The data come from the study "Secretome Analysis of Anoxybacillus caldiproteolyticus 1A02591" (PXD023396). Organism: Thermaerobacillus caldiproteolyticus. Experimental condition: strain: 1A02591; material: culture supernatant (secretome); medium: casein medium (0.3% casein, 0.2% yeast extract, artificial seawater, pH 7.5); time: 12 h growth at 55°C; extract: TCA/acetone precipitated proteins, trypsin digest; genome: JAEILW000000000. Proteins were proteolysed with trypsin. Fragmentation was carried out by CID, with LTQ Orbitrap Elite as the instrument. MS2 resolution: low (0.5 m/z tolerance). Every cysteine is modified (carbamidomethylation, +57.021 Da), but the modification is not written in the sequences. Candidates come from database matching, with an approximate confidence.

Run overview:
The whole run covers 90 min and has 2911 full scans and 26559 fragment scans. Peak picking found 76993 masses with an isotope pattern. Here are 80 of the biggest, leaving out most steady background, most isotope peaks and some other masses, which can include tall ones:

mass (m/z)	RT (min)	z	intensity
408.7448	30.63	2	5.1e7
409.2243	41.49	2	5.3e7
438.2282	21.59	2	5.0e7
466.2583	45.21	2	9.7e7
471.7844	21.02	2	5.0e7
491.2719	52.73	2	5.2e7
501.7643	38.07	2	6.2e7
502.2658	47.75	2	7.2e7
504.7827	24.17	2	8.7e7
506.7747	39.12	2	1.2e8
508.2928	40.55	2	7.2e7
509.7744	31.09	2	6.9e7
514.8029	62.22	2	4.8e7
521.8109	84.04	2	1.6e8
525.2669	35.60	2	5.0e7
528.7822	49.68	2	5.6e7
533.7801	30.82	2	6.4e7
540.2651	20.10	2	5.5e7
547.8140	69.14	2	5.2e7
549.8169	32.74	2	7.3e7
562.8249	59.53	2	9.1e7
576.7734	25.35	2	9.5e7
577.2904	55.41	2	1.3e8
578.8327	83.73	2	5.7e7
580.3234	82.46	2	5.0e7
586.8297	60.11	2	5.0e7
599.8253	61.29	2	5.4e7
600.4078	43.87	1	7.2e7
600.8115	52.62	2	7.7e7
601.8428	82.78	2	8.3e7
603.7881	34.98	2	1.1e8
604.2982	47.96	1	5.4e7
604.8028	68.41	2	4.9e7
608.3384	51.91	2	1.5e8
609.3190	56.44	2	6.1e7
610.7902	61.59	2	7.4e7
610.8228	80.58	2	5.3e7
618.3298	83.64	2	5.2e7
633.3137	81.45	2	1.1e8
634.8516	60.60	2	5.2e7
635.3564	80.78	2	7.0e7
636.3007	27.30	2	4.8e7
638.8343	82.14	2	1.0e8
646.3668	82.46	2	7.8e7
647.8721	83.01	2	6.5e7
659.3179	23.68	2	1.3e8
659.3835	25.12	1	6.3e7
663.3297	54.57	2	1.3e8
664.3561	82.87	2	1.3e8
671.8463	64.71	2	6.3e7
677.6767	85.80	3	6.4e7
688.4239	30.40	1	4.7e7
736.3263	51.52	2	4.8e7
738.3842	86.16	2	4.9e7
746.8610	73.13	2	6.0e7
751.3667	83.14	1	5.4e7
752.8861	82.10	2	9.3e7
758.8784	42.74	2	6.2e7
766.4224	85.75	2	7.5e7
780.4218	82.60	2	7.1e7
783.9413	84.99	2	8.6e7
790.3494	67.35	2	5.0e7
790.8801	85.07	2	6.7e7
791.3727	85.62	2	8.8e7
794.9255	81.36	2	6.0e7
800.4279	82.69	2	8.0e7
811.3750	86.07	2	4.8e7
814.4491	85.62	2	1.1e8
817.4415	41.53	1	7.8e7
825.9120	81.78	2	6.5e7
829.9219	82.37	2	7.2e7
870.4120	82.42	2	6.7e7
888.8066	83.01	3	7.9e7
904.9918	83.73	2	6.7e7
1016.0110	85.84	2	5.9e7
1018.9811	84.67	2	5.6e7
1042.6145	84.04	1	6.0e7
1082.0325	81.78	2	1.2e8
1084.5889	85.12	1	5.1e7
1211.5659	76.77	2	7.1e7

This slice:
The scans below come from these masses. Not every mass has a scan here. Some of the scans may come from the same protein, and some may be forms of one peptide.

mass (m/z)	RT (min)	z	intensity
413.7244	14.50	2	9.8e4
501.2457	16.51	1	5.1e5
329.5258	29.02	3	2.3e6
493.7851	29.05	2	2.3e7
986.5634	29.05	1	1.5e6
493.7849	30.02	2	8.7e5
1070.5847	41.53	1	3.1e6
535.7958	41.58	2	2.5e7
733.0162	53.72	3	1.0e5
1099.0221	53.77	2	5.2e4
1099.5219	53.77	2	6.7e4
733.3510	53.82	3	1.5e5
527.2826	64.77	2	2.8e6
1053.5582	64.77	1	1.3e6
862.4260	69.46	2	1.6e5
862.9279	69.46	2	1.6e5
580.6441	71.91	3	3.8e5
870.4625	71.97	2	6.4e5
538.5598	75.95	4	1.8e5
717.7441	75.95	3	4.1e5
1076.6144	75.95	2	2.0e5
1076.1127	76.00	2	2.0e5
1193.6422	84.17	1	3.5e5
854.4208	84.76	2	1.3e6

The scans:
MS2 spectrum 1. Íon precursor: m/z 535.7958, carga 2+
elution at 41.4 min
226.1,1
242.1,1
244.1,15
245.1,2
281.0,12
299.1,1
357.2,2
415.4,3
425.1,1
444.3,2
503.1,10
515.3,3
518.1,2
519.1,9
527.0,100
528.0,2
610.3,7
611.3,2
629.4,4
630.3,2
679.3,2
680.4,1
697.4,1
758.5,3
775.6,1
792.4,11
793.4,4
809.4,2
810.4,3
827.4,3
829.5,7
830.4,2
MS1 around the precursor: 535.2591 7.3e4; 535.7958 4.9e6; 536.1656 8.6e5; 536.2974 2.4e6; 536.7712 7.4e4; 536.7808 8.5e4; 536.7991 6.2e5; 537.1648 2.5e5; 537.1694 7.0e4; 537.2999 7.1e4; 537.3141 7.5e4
Top candidate: QLAENASIPK (confidence 99%)
From: Citrate synthase (HNR31_000537, A0A7V9Z4C9, Thermaerobacillus caldiproteolyticus)
Peak assignments:
244.1,y(2)
357.2,y(3)
444.3,y(4)
515.3,y(5)
629.4,y(6)
758.5,y(7)
829.5,y(8)
415.4,y(8)^2+
242.1,b(2)
827.4,b(8)
610.3,b(6)-17
809.4,b(8)-18
810.4,b(8)-17
527.0,precursor-18^2+
630.3,y(6) 13C
830.4,y(8) 13C

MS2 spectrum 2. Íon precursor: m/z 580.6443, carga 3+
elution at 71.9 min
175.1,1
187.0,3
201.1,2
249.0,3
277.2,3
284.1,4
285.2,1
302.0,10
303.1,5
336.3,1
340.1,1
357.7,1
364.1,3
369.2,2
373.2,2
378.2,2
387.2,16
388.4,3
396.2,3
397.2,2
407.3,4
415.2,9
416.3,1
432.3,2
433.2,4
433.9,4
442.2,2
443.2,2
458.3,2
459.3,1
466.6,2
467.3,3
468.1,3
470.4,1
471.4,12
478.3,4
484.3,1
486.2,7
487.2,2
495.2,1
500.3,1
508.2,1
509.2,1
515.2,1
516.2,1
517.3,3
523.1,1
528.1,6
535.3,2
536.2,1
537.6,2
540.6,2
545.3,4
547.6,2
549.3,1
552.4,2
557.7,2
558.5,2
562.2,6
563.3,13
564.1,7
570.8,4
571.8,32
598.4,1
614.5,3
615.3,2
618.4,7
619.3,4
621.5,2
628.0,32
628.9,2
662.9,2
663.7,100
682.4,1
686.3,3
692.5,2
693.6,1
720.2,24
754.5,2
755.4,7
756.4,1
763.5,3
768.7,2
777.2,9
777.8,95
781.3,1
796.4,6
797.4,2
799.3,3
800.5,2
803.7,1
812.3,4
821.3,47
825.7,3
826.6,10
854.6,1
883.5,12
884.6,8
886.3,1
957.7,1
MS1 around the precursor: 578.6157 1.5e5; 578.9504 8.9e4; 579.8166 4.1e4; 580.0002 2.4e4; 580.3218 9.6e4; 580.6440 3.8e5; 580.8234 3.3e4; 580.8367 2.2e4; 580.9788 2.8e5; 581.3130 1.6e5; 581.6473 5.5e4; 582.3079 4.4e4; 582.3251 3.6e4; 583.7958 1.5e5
Top candidate: VSDIAEALSVHPSSVTK (confidence 99%)
From: HTH-type transcriptional regulator MntR (mntR, A0A7V9Z3L5, Thermaerobacillus caldiproteolyticus)
Peak assignments:
618.4,y(6)
755.4,y(7)
471.4,y(9)^2+
563.3,y(11)^2+
628.0,y(12)^2+
663.7,y(13)^2+
720.2,y(14)^2+
777.8,y(15)^2+
821.3,y(16)^2+
187.0,b(2)
302.0,b(3)
415.2,b(4)
486.2,b(5)
686.3,b(7)
799.3,b(8)
284.1,b(3)-18
387.2,a(4)
416.3,b(4) 13C
487.2,b(5) 13C
619.3,y(6) 13C
756.4,y(7) 13C
800.5,b(8) 13C

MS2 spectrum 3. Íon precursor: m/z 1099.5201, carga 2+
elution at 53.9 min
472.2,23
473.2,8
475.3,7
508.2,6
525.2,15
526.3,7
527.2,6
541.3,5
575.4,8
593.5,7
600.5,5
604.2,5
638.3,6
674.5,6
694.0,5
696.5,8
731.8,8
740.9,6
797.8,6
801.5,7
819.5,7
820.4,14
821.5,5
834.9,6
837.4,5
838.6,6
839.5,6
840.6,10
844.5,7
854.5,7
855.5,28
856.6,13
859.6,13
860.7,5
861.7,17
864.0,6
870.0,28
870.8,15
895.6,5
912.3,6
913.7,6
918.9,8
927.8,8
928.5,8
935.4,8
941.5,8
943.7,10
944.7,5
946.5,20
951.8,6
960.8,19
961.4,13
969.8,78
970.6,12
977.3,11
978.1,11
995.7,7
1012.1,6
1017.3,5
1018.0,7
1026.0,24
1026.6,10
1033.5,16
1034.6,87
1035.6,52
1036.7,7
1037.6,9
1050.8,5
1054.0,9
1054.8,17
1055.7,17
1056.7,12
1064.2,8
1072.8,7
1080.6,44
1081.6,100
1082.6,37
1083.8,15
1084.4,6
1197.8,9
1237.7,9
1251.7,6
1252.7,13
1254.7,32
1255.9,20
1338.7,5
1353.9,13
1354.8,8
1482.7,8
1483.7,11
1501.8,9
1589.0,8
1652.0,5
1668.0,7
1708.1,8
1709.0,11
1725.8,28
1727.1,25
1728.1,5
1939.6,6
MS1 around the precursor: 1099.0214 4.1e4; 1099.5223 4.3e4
Top candidate: MIVDAGQEVGNHSYSHPDLK isolated at M+1 (confidence 99%)
From: Putative sporulation protein (Polysaccharide deacetylase family) (HNR31_000713, A0A7V9Z4S0, Thermaerobacillus caldiproteolyticus)
Peak assignments:
472.2,y(4)
696.5,y(6)
859.6,y(7)
946.5,y(8)
1197.8,y(10)
1254.7,y(11)
1353.9,y(12)
1482.7,y(13)
1668.0,y(15)
870.0,y(16)^2+
977.3,y(18)^2+
1033.5,y(19)^2+
844.5,b(8)
943.7,b(9)
1251.7,b(12)
1338.7,b(13)
1501.8,b(14)
1725.8,b(16)
969.8,b(18)^2+
1026.0,b(19)^2+
928.5,y(8)-18
1483.7,b(14)-18
473.2,y(4) 13C
860.7,y(7) 13C
944.7,b(9) 13C
1255.9,y(11) 13C
1354.8,y(12) 13C

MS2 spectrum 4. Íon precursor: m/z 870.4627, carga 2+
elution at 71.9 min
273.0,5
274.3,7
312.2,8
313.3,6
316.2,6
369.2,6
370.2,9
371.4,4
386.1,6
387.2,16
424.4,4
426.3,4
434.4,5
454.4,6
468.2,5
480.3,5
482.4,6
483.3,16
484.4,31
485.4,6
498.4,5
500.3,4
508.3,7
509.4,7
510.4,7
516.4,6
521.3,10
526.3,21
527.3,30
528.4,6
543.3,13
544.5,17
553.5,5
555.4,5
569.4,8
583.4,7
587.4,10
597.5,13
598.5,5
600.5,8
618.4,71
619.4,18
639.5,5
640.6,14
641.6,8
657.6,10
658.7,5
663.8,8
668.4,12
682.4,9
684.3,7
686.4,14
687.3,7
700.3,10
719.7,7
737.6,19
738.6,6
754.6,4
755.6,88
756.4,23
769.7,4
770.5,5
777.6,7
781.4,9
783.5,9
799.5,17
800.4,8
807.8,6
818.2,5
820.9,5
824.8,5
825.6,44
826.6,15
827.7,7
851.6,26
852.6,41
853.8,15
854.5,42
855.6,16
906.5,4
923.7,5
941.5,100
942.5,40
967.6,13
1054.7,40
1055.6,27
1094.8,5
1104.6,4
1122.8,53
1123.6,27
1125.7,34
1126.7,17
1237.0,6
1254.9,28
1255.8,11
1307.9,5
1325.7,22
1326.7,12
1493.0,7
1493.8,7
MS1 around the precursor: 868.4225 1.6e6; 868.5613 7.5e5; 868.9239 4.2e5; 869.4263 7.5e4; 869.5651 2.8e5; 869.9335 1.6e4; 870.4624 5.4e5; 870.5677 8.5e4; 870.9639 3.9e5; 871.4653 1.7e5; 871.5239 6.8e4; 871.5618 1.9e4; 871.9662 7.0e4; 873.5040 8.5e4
Same neutral mass as scan 2, at another charge and at about the same time. Shared peaks include scan 2's b(7), b(8), y(6), y(7) and y(15)^2+.
Top candidate: VSDIAEALSVHPSSVTK (confidence 99%)
From: HTH-type transcriptional regulator MntR (mntR, A0A7V9Z3L5, Thermaerobacillus caldiproteolyticus)
Peak assignments:
434.4,y(4)
521.3,y(5)
618.4,y(6)
755.6,y(7)
854.5,y(8)
941.5,y(9)
1054.7,y(10)
1125.7,y(11)
1254.9,y(12)
1325.7,y(13)
777.6,y(15)^2+
686.4,b(7)
799.5,b(8)
1122.8,b(11)
600.5,y(6)-18
668.4,b(7)-18
781.4,b(8)-18
967.6,b(10)-18
1104.6,b(11)-18
274.3,a(3)
387.2,a(4)
587.4,a(6)
619.4,y(6) 13C
687.3,b(7) 13C
756.4,y(7) 13C
800.4,b(8) 13C
855.6,y(8) 13C
942.5,y(9) 13C
1055.6,y(10) 13C
1123.6,b(11) 13C
1126.7,y(11) 13C
1255.8,y(12) 13C
1326.7,y(13) 13C

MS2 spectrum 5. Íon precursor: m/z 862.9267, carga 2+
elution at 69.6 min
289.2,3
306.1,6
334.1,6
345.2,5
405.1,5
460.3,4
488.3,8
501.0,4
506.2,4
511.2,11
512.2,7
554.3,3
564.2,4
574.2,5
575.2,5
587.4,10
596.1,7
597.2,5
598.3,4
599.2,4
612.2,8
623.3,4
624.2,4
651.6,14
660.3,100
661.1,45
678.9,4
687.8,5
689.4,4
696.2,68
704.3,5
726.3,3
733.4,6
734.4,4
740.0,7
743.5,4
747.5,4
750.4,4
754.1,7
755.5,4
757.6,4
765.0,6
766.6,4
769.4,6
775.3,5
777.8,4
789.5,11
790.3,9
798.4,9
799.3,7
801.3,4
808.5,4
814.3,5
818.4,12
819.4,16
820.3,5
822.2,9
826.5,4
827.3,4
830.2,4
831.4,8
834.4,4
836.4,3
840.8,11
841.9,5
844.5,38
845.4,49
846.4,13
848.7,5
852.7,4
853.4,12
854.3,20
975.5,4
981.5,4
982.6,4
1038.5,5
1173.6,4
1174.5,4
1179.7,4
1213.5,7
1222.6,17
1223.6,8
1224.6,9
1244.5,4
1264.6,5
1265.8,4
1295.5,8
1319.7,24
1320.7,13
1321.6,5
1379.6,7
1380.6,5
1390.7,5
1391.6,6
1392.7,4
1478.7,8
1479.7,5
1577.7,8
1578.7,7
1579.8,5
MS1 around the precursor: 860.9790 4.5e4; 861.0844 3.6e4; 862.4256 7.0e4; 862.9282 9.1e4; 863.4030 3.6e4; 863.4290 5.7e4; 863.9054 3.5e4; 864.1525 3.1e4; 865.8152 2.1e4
Top candidate: WFAPPSGSYRDDVVK isolated at M+1 (confidence 99%)
From: Putative sporulation protein (Polysaccharide deacetylase family) (HNR31_000713, A0A7V9Z4S0, Thermaerobacillus caldiproteolyticus)
Peak assignments:
345.2,y(3)
460.3,y(4)
575.2,y(5)
981.5,y(8)
1038.5,y(9)
1222.6,y(11)
612.2,y(11)^2+
1319.7,y(12)
660.3,y(12)^2+
1390.7,y(13)
696.2,y(13)^2+
334.1,b(2)
405.1,b(3)
599.2,b(5)
830.2,b(8)
1264.6,b(11)
1379.6,b(12)
1478.7,b(13)
1577.7,b(14)
789.5,b(14)^2+
975.5,b(9)-18
306.1,a(2)
853.4,precursor-18^2+
854.3,precursor-17^2+
1223.6,y(11) 13C
1265.8,b(11) 13C
1320.7,y(12) 13C
1380.6,b(12) 13C
1479.7,b(13) 13C
1578.7,b(14) 13C

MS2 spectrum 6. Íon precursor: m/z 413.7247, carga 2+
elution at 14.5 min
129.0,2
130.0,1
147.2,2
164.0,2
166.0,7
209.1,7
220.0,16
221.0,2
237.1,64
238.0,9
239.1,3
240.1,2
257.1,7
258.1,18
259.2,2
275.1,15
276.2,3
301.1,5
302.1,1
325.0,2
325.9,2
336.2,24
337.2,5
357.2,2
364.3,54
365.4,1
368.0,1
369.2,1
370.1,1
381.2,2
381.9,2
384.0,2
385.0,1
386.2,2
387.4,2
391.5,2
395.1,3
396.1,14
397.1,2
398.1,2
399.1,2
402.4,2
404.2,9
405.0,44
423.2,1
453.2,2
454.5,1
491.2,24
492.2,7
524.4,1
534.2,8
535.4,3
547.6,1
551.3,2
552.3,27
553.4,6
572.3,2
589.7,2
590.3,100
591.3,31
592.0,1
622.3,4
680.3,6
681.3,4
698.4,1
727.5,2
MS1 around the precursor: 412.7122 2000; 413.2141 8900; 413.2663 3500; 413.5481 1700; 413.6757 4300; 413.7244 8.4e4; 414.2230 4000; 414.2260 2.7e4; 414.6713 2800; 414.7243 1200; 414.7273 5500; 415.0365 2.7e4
Top candidate: VHVSEQK (confidence 99%)
From: Large ribosomal subunit protein bL9 (rplI, A0A7V9Z5B9, Thermaerobacillus caldiproteolyticus)
Peak assignments:
275.1,y(2)
404.2,y(3)
491.2,y(4)
590.3,y(5)
364.3,y(6)^2+
237.1,b(2)
336.2,b(3)
552.3,b(5)
680.3,b(6)
129.0,y(1)-18
257.1,y(2)-18
258.1,y(2)-17
572.3,y(5)-18
220.0,b(2)-17
534.2,b(5)-18
209.1,a(2)
405.0,precursor-18^2+
492.2,y(4) 13C
535.4,b(5)-18 13C
553.4,b(5) 13C
591.3,y(5) 13C

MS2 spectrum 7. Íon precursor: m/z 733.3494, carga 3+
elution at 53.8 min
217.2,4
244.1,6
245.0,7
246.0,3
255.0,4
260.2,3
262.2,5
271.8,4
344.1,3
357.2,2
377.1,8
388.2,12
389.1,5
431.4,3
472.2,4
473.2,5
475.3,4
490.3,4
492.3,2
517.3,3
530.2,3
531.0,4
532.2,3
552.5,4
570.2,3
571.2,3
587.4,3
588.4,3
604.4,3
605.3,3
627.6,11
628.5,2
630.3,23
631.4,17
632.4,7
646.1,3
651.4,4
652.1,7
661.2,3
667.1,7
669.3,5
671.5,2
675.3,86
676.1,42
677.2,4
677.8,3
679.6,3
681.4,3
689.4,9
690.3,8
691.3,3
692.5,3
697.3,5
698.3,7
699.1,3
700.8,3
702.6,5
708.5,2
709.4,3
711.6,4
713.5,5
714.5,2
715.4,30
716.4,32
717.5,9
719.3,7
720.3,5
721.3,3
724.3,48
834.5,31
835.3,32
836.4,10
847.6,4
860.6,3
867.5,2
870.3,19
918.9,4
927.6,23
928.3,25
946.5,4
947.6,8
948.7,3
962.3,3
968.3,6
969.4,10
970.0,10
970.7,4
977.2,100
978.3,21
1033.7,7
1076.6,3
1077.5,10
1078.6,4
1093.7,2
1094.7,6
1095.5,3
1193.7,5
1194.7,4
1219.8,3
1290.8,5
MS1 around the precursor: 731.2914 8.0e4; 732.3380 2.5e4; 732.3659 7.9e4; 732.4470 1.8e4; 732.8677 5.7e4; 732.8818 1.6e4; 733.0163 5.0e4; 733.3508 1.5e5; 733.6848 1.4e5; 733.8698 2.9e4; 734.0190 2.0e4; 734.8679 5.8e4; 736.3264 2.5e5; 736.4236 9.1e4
Top candidate: MIVDAGQEVGNHSYSHPDLK isolated at M+1 (confidence 98%)
From: Putative sporulation protein (Polysaccharide deacetylase family) (HNR31_000713, A0A7V9Z4S0, Thermaerobacillus caldiproteolyticus)
Peak assignments:
260.2,y(2)
472.2,y(4)
946.5,y(8)
627.6,y(11)^2+
834.5,y(15)^2+
870.3,y(16)^2+
927.6,y(17)^2+
977.2,y(18)^2+
1033.7,y(19)^2+
689.4,y(19)^3+
245.0,b(2)
344.1,b(3)
530.2,b(5)
587.4,b(6)
715.4,b(7)
969.4,b(18)^2+
928.3,y(8)-18
217.2,a(2)

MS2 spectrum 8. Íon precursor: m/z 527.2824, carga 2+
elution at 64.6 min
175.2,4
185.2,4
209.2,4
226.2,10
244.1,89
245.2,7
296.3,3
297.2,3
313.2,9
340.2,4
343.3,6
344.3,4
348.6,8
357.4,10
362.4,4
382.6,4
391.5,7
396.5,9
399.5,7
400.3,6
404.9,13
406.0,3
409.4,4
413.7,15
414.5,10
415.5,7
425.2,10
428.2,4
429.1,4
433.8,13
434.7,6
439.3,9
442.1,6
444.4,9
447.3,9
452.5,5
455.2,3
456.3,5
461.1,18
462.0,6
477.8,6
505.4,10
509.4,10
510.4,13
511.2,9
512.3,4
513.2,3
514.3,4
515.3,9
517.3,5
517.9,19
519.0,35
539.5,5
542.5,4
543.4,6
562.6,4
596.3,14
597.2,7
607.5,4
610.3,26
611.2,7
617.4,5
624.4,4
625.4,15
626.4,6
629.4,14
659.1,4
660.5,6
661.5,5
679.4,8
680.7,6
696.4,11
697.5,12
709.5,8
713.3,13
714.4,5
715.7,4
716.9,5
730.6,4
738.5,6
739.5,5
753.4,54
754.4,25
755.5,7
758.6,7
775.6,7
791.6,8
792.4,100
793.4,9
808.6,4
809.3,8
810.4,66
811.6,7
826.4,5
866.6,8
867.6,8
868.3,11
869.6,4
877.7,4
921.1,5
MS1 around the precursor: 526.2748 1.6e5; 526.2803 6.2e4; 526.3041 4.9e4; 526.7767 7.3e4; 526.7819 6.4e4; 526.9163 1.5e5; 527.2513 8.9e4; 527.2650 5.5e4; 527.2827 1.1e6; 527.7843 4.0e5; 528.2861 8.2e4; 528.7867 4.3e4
Against scan 1, the neutral mass is about 17.03 Da lighter. The peaks in common include that scan's y(2), y(4), y(5) and y(6). Moved by the same mass: scan 1's b(8) to 810.4.
Top candidate: [Gln->pyro-Glu]-QLAENASIPK (confidence 99%)
From: Citrate synthase (HNR31_000537, A0A7V9Z4C9, Thermaerobacillus caldiproteolyticus)
Peak assignments:
244.1,y(2)
444.4,y(4)
515.3,y(5)
629.4,y(6)
296.3,b(3)
425.2,b(4)
610.3,b(6)
697.5,b(7)
810.4,b(8)
226.2,y(2)-18
340.2,y(3)-17
679.4,b(7)-18
792.4,b(8)-18
611.2,b(6) 13C
811.6,b(8) 13C

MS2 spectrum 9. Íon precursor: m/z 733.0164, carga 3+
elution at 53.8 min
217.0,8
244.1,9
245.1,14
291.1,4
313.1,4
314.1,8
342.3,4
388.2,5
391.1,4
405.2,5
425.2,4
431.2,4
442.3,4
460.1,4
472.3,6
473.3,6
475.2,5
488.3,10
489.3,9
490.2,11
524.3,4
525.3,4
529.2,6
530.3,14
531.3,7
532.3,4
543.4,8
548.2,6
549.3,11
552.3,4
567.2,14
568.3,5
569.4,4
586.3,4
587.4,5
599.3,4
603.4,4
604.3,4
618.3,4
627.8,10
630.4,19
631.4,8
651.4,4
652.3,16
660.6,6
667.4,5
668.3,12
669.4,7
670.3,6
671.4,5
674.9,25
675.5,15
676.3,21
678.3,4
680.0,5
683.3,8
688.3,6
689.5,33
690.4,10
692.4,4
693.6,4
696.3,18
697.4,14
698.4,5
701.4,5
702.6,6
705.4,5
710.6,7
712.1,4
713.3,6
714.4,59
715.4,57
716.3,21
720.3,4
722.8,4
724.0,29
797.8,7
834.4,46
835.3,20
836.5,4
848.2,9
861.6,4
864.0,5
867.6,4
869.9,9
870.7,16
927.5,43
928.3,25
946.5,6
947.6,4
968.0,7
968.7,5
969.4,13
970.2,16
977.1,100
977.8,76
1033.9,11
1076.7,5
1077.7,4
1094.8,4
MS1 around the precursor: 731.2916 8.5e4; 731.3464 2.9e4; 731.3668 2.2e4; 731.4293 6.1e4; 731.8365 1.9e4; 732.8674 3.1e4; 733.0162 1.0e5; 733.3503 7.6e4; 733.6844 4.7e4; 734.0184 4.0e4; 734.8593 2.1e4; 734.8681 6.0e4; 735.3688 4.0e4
Top candidate: MIVDAGQEVGNHSYSHPDLK (confidence 99%)
From: Putative sporulation protein (Polysaccharide deacetylase family) (HNR31_000713, A0A7V9Z4S0, Thermaerobacillus caldiproteolyticus)
Peak assignments:
472.3,y(4)
696.3,y(6)
946.5,y(8)
599.3,y(10)^2+
627.8,y(11)^2+
834.4,y(15)^2+
869.9,y(16)^2+
927.5,y(17)^2+
977.1,y(18)^2+
1033.9,y(19)^2+
689.5,y(19)^3+
245.1,b(2)
530.3,b(5)
587.4,b(6)
969.4,b(18)^2+
668.3,y(12)-18^2+
217.0,a(2)
947.6,y(8) 13C

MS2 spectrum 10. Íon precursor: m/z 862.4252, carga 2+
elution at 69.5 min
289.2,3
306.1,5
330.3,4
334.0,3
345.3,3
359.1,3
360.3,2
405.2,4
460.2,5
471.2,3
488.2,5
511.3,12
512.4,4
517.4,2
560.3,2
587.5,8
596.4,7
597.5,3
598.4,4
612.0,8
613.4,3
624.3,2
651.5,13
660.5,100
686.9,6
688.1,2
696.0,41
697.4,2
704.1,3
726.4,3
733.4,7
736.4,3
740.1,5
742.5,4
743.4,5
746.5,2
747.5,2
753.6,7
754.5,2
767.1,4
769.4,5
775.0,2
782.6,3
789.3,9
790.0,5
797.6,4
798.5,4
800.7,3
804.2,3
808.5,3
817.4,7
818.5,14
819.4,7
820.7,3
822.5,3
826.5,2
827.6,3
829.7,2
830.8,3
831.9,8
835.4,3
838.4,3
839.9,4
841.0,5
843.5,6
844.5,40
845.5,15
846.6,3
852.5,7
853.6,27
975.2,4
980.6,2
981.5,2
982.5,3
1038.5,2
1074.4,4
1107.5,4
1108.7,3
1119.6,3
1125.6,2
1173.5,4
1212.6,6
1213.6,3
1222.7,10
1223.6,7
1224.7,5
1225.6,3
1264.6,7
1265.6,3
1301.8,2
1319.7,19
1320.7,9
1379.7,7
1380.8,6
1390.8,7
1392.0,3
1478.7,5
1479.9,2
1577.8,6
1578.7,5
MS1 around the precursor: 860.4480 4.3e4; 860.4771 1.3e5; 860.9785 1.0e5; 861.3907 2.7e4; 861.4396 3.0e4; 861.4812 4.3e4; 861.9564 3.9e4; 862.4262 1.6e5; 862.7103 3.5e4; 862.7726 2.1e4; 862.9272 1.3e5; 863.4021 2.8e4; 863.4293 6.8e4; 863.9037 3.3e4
Top candidate: WFAPPSGSYRDDVVK (confidence 99%)
From: Putative sporulation protein (Polysaccharide deacetylase family) (HNR31_000713, A0A7V9Z4S0, Thermaerobacillus caldiproteolyticus)
Peak assignments:
345.3,y(3)
981.5,y(8)
1038.5,y(9)
1125.6,y(10)
1222.7,y(11)
612.0,y(11)^2+
1319.7,y(12)
660.5,y(12)^2+
1390.8,y(13)
696.0,y(13)^2+
405.2,b(3)
743.4,b(7)
1264.6,b(11)
1379.7,b(12)
1478.7,b(13)
1577.8,b(14)
789.3,b(14)^2+
1107.5,y(10)-18
1301.8,y(12)-18
651.5,y(12)-18^2+
853.6,precursor-18^2+
1108.7,y(10)-18 13C
1223.6,y(11) 13C
1265.6,b(11) 13C
1320.7,y(12) 13C
1380.8,b(12) 13C
1392.0,y(13) 13C
1578.7,b(14) 13C

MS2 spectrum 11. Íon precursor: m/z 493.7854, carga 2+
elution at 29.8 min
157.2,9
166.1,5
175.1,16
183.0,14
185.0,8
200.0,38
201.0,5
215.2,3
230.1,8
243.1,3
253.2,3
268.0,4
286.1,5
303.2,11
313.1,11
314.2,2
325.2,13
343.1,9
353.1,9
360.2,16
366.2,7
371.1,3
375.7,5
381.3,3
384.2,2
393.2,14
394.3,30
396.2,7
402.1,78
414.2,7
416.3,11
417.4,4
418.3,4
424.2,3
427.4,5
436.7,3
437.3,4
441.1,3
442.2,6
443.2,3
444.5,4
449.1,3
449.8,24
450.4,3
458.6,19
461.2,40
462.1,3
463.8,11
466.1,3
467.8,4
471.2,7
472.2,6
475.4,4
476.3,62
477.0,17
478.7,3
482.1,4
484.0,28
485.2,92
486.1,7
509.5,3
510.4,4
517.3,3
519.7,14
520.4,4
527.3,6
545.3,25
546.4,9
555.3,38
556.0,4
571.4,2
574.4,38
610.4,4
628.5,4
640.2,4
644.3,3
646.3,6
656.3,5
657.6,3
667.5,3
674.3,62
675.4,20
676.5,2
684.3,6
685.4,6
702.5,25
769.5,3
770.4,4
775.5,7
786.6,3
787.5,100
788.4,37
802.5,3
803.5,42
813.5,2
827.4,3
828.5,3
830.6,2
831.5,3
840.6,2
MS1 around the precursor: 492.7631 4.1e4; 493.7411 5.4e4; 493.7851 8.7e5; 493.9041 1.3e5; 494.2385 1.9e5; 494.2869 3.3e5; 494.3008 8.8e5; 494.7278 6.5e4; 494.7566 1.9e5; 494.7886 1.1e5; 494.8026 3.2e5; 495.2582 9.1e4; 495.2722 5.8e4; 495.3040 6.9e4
Top candidate: AQLEELKR (confidence 99%)
From: Citrate synthase (HNR31_000537, A0A7V9Z4C9, Thermaerobacillus caldiproteolyticus)
Peak assignments:
175.1,y(1)
303.2,y(2)
416.3,y(3)
545.3,y(4)
674.3,y(5)
787.5,y(6)
394.3,y(6)^2+
200.0,b(2)
313.1,b(3)
442.2,b(4)
684.3,b(6)
527.3,y(4)-18
770.4,y(6)-17
183.0,b(2)-17
424.2,b(4)-18
485.2,precursor-18^2+
417.4,y(3) 13C
546.4,y(4) 13C
675.4,y(5) 13C
788.4,y(6) 13C

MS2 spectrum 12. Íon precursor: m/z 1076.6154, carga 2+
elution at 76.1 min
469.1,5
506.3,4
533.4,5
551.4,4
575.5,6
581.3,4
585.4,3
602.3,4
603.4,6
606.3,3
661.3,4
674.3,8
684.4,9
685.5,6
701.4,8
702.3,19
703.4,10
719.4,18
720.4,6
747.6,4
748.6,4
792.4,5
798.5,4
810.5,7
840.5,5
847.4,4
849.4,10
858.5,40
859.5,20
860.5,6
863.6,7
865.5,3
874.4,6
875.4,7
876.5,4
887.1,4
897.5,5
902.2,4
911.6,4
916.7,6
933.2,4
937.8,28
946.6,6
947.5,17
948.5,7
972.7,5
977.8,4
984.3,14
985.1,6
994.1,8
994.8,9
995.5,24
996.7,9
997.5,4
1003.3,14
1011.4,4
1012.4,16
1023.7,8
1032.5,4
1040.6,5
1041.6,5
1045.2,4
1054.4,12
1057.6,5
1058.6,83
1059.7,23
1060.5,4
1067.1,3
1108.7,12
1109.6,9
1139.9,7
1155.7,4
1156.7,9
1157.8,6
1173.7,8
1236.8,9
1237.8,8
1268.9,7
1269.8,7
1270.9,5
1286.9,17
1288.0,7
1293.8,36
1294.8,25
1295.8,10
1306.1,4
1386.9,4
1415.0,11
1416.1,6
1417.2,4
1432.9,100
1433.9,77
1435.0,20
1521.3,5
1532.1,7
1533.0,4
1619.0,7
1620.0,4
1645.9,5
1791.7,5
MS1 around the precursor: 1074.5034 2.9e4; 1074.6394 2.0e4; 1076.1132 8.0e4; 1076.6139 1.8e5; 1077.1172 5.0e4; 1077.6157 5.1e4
Top candidate: ALGYTNVPVKLHPEVTATLK isolated at M+1 (confidence 99%)
From: Large ribosomal subunit protein bL9 (rplI, A0A7V9Z5B9, Thermaerobacillus caldiproteolyticus)
Peak assignments:
533.4,y(5)
858.5,y(8)
995.5,y(9)
1108.7,y(10)
1236.8,y(11)
1432.9,y(13)
1645.9,y(15)
984.3,y(18)^2+
506.3,b(5)
719.4,b(7)
1156.7,b(11)
1293.8,b(12)
1619.0,b(15)
1003.3,b(19)^2+
840.5,y(8)-18
602.3,b(6)-18
603.4,b(6)-17
701.4,b(7)-18
702.3,b(7)-17
798.5,b(8)-18
897.5,b(9)-18
1067.1,precursor-18^2+
703.4,b(7)-17 13C
720.4,b(7) 13C
859.5,y(8) 13C
996.7,y(9) 13C
1109.6,y(10) 13C
1157.8,b(11) 13C
1237.8,y(11) 13C
1294.8,b(12) 13C
1433.9,y(13) 13C
1620.0,b(15) 13C

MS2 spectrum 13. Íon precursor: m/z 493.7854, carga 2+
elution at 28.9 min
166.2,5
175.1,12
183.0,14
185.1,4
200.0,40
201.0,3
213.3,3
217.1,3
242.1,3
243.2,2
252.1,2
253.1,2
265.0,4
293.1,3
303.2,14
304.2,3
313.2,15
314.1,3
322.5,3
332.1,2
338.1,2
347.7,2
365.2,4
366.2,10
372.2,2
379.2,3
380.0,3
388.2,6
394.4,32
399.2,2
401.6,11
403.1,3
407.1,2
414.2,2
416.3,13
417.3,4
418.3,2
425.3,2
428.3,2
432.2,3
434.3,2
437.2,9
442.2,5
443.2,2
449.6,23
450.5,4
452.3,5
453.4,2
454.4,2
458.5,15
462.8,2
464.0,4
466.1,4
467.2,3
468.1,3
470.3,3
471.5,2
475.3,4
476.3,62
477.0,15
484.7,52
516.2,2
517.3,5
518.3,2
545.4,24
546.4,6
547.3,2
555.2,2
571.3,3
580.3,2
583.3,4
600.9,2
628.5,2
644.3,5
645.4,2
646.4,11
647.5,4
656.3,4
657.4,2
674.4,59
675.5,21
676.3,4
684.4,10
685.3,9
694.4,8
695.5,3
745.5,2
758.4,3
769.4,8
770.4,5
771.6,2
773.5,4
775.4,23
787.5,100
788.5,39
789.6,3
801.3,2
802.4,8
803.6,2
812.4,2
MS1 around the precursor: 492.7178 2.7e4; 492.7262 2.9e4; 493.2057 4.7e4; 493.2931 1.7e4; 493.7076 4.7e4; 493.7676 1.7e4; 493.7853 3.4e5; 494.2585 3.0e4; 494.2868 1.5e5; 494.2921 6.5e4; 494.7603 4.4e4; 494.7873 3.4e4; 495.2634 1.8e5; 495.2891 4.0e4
Same precursor as scan 11. Shared peaks include scan 11's b(6), y(1), y(2), y(3), y(4), y(5), y(6) and y(6)^2+.
Top candidate: AQLEELKR (confidence 99%)
From: Citrate synthase (HNR31_000537, A0A7V9Z4C9, Thermaerobacillus caldiproteolyticus)
Peak assignments:
175.1,y(1)
303.2,y(2)
416.3,y(3)
545.4,y(4)
674.4,y(5)
787.5,y(6)
394.4,y(6)^2+
458.5,y(7)^2+
200.0,b(2)
313.2,b(3)
442.2,b(4)
571.3,b(5)
684.4,b(6)
812.4,b(7)
769.4,y(6)-18
183.0,b(2)-17
484.7,precursor-18^2+
417.3,y(3) 13C
546.4,y(4) 13C
675.5,y(5) 13C
788.5,y(6) 13C

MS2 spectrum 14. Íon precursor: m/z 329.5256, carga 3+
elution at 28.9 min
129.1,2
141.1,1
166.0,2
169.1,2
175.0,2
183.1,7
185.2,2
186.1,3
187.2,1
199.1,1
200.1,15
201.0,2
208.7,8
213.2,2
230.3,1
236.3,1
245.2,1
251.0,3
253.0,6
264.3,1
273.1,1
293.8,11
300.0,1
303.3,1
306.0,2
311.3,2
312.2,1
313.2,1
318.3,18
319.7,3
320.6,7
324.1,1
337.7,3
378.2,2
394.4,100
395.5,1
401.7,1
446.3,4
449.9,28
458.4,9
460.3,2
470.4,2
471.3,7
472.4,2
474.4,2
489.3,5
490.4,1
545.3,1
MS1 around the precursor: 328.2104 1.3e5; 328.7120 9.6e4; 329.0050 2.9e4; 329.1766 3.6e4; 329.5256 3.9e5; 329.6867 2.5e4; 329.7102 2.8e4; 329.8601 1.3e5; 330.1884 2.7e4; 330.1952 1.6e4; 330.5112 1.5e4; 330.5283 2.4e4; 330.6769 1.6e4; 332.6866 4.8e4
The same neutral mass as scan 11, at another charge. Shared peaks include scan 11's b(2), y(1) and y(6)^2+.
Top candidate: AQLEELKR (confidence 99%)
From: Citrate synthase (HNR31_000537, A0A7V9Z4C9, Thermaerobacillus caldiproteolyticus)
Peak assignments:
175.0,y(1)
208.7,y(3)^2+
337.7,y(5)^2+
394.4,y(6)^2+
458.4,y(7)^2+
200.1,b(2)
183.1,b(2)-17

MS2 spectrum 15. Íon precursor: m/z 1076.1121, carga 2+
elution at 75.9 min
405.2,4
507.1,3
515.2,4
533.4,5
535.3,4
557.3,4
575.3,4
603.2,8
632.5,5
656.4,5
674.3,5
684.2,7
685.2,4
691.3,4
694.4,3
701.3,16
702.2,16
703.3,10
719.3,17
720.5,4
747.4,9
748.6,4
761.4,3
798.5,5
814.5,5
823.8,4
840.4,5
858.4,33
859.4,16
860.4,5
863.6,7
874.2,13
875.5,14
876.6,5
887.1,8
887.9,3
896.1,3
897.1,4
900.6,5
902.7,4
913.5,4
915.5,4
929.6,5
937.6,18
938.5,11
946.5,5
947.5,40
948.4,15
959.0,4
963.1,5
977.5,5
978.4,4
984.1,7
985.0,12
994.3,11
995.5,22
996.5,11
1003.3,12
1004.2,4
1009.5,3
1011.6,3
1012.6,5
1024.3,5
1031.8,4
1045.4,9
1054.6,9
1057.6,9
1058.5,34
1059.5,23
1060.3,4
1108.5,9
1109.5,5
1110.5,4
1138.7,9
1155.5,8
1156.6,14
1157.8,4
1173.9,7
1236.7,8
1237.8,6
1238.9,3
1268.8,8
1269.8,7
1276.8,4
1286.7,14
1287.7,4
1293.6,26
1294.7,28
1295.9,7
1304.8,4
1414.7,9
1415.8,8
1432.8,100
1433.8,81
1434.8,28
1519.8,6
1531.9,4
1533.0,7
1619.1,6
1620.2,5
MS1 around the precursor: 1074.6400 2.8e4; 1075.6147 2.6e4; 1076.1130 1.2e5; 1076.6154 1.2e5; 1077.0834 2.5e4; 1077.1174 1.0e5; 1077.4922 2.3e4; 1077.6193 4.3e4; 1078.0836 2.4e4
Top candidate: ALGYTNVPVKLHPEVTATLK (confidence 99%)
From: Large ribosomal subunit protein bL9 (rplI, A0A7V9Z5B9, Thermaerobacillus caldiproteolyticus)
Peak assignments:
533.4,y(5)
632.5,y(6)
761.4,y(7)
858.4,y(8)
995.5,y(9)
1108.5,y(10)
1236.7,y(11)
1432.8,y(13)
1531.9,y(14)
874.2,y(16)^2+
984.1,y(18)^2+
405.2,b(4)
719.3,b(7)
915.5,b(9)
1156.6,b(11)
1293.6,b(12)
1519.8,b(14)
1003.3,b(19)^2+
515.2,y(5)-18
840.4,y(8)-18
977.5,y(9)-18
1414.7,y(13)-18
603.2,b(6)-17
701.3,b(7)-18
702.2,b(7)-17
1138.7,b(11)-18
691.3,a(7)
720.5,b(7) 13C
859.4,y(8) 13C
996.5,y(9) 13C
1109.5,y(10) 13C
1157.8,b(11) 13C
1237.8,y(11) 13C
1415.8,y(13)-18 13C
1433.8,y(13) 13C

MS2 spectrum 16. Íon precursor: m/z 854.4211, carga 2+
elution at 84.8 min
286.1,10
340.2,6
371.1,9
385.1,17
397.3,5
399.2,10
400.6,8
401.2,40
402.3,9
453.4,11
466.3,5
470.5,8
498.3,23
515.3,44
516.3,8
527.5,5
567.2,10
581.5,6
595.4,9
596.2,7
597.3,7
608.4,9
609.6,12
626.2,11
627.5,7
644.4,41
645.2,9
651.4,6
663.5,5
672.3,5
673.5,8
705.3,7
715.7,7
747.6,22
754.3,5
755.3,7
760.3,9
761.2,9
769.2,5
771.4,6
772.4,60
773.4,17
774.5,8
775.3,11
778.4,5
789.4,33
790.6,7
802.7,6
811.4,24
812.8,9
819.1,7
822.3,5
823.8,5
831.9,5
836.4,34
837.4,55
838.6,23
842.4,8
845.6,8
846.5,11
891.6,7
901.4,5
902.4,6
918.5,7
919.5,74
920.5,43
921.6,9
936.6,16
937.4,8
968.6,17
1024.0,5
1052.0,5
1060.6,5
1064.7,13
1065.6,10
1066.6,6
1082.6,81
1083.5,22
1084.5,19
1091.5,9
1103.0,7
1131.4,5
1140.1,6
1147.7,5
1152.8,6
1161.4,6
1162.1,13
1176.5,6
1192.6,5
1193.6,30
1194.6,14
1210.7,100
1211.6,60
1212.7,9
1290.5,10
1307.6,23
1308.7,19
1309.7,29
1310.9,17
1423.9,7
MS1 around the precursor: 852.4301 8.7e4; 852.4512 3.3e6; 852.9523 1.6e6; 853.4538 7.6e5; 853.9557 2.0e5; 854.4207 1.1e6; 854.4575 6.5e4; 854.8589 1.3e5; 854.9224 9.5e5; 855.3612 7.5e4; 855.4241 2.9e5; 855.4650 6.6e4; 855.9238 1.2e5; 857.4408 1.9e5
Top candidate: IGDLVQYFQENPER (confidence 99%)
From: HTH-type transcriptional regulator MntR (mntR, A0A7V9Z3L5, Thermaerobacillus caldiproteolyticus)
Peak assignments:
401.2,y(3)
515.3,y(4)
644.4,y(5)
772.4,y(6)
919.5,y(7)
1082.6,y(8)
1210.7,y(9)
1309.7,y(10)
286.1,b(3)
399.2,b(4)
498.3,b(5)
789.4,b(7)
936.6,b(8)
1064.7,b(9)
1307.6,b(11)
754.3,y(6)-18
755.3,y(6)-17
901.4,y(7)-18
902.4,y(7)-17
1192.6,y(9)-18
608.4,b(6)-18
771.4,b(7)-18
918.5,b(8)-18
1176.5,b(10)-17
470.5,a(5)
1193.6,b(10) or y(9)-17
845.6,precursor-18^2+
402.3,y(3) 13C
516.3,y(4) 13C
645.2,y(5) 13C
773.4,y(6) 13C
790.6,b(7) 13C
920.5,y(7) 13C
937.4,b(8) 13C
1065.6,b(9) 13C
1083.5,y(8) 13C
1211.6,y(9) 13C
1308.7,b(11) 13C
1310.9,y(10) 13C

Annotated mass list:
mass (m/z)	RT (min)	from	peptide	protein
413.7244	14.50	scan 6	VHVSEQK	rplI
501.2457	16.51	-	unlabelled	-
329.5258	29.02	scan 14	AQLEELKR	Citrate synthase (A0A7V9Z4C9)
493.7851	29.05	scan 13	AQLEELKR	Citrate synthase (A0A7V9Z4C9)
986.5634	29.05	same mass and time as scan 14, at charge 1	AQLEELKR	Citrate synthase (A0A7V9Z4C9)
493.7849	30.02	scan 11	AQLEELKR	Citrate synthase (A0A7V9Z4C9)
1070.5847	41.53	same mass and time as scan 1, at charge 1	QLAENASIPK	Citrate synthase (A0A7V9Z4C9)
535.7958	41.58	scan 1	QLAENASIPK	Citrate synthase (A0A7V9Z4C9)
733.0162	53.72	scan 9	MIVDAGQEVGNHSYSHPDLK	Putative sporulation protein (Polysaccharide deacetylase family) (A0A7V9Z4S0)
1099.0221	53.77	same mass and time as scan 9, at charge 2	MIVDAGQEVGNHSYSHPDLK	Putative sporulation protein (Polysaccharide deacetylase family) (A0A7V9Z4S0)
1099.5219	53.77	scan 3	MIVDAGQEVGNHSYSHPDLK isolated at M+1	Putative sporulation protein (Polysaccharide deacetylase family) (A0A7V9Z4S0)
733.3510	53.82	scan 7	MIVDAGQEVGNHSYSHPDLK isolated at M+1	Putative sporulation protein (Polysaccharide deacetylase family) (A0A7V9Z4S0)
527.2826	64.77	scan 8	[Gln->pyro-Glu]-QLAENASIPK	Citrate synthase (A0A7V9Z4C9)
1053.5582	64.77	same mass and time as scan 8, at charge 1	[Gln->pyro-Glu]-QLAENASIPK	Citrate synthase (A0A7V9Z4C9)
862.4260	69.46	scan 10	WFAPPSGSYRDDVVK	Putative sporulation protein (Polysaccharide deacetylase family) (A0A7V9Z4S0)
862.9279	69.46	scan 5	WFAPPSGSYRDDVVK isolated at M+1	Putative sporulation protein (Polysaccharide deacetylase family) (A0A7V9Z4S0)
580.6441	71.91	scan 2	VSDIAEALSVHPSSVTK	mntR
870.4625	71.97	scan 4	VSDIAEALSVHPSSVTK	mntR
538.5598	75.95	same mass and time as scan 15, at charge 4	ALGYTNVPVKLHPEVTATLK	rplI
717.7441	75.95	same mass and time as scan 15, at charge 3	ALGYTNVPVKLHPEVTATLK	rplI
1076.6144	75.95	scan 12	ALGYTNVPVKLHPEVTATLK isolated at M+1	rplI
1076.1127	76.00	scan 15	ALGYTNVPVKLHPEVTATLK	rplI
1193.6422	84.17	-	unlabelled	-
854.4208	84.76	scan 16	IGDLVQYFQENPER	mntR

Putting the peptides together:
- Scans 1, 8, 11, 13 and 14: 2 peptides of Citrate synthase (HNR31_000537, A0A7V9Z4C9, Thermaerobacillus caldiproteolyticus). These scans cover residues 57-74 of its 372 residues.
- Scans 2, 4 and 16: 2 peptides of HTH-type transcriptional regulator MntR (mntR, A0A7V9Z3L5, Thermaerobacillus caldiproteolyticus). These scans cover residues 25-41 and 113-126 of its 142 residues.
- Scans 3, 5, 7, 9 and 10: 2 peptides of Putative sporulation protein (Polysaccharide deacetylase family) (HNR31_000713, A0A7V9Z4S0, Thermaerobacillus caldiproteolyticus). These scans cover residues 177-196 and 224-238 of its 320 residues.
- Scans 6, 12 and 15: 2 peptides of Large ribosomal subunit protein bL9 (rplI, A0A7V9Z5B9, Thermaerobacillus caldiproteolyticus). These scans cover residues 124-150 of its 150 residues.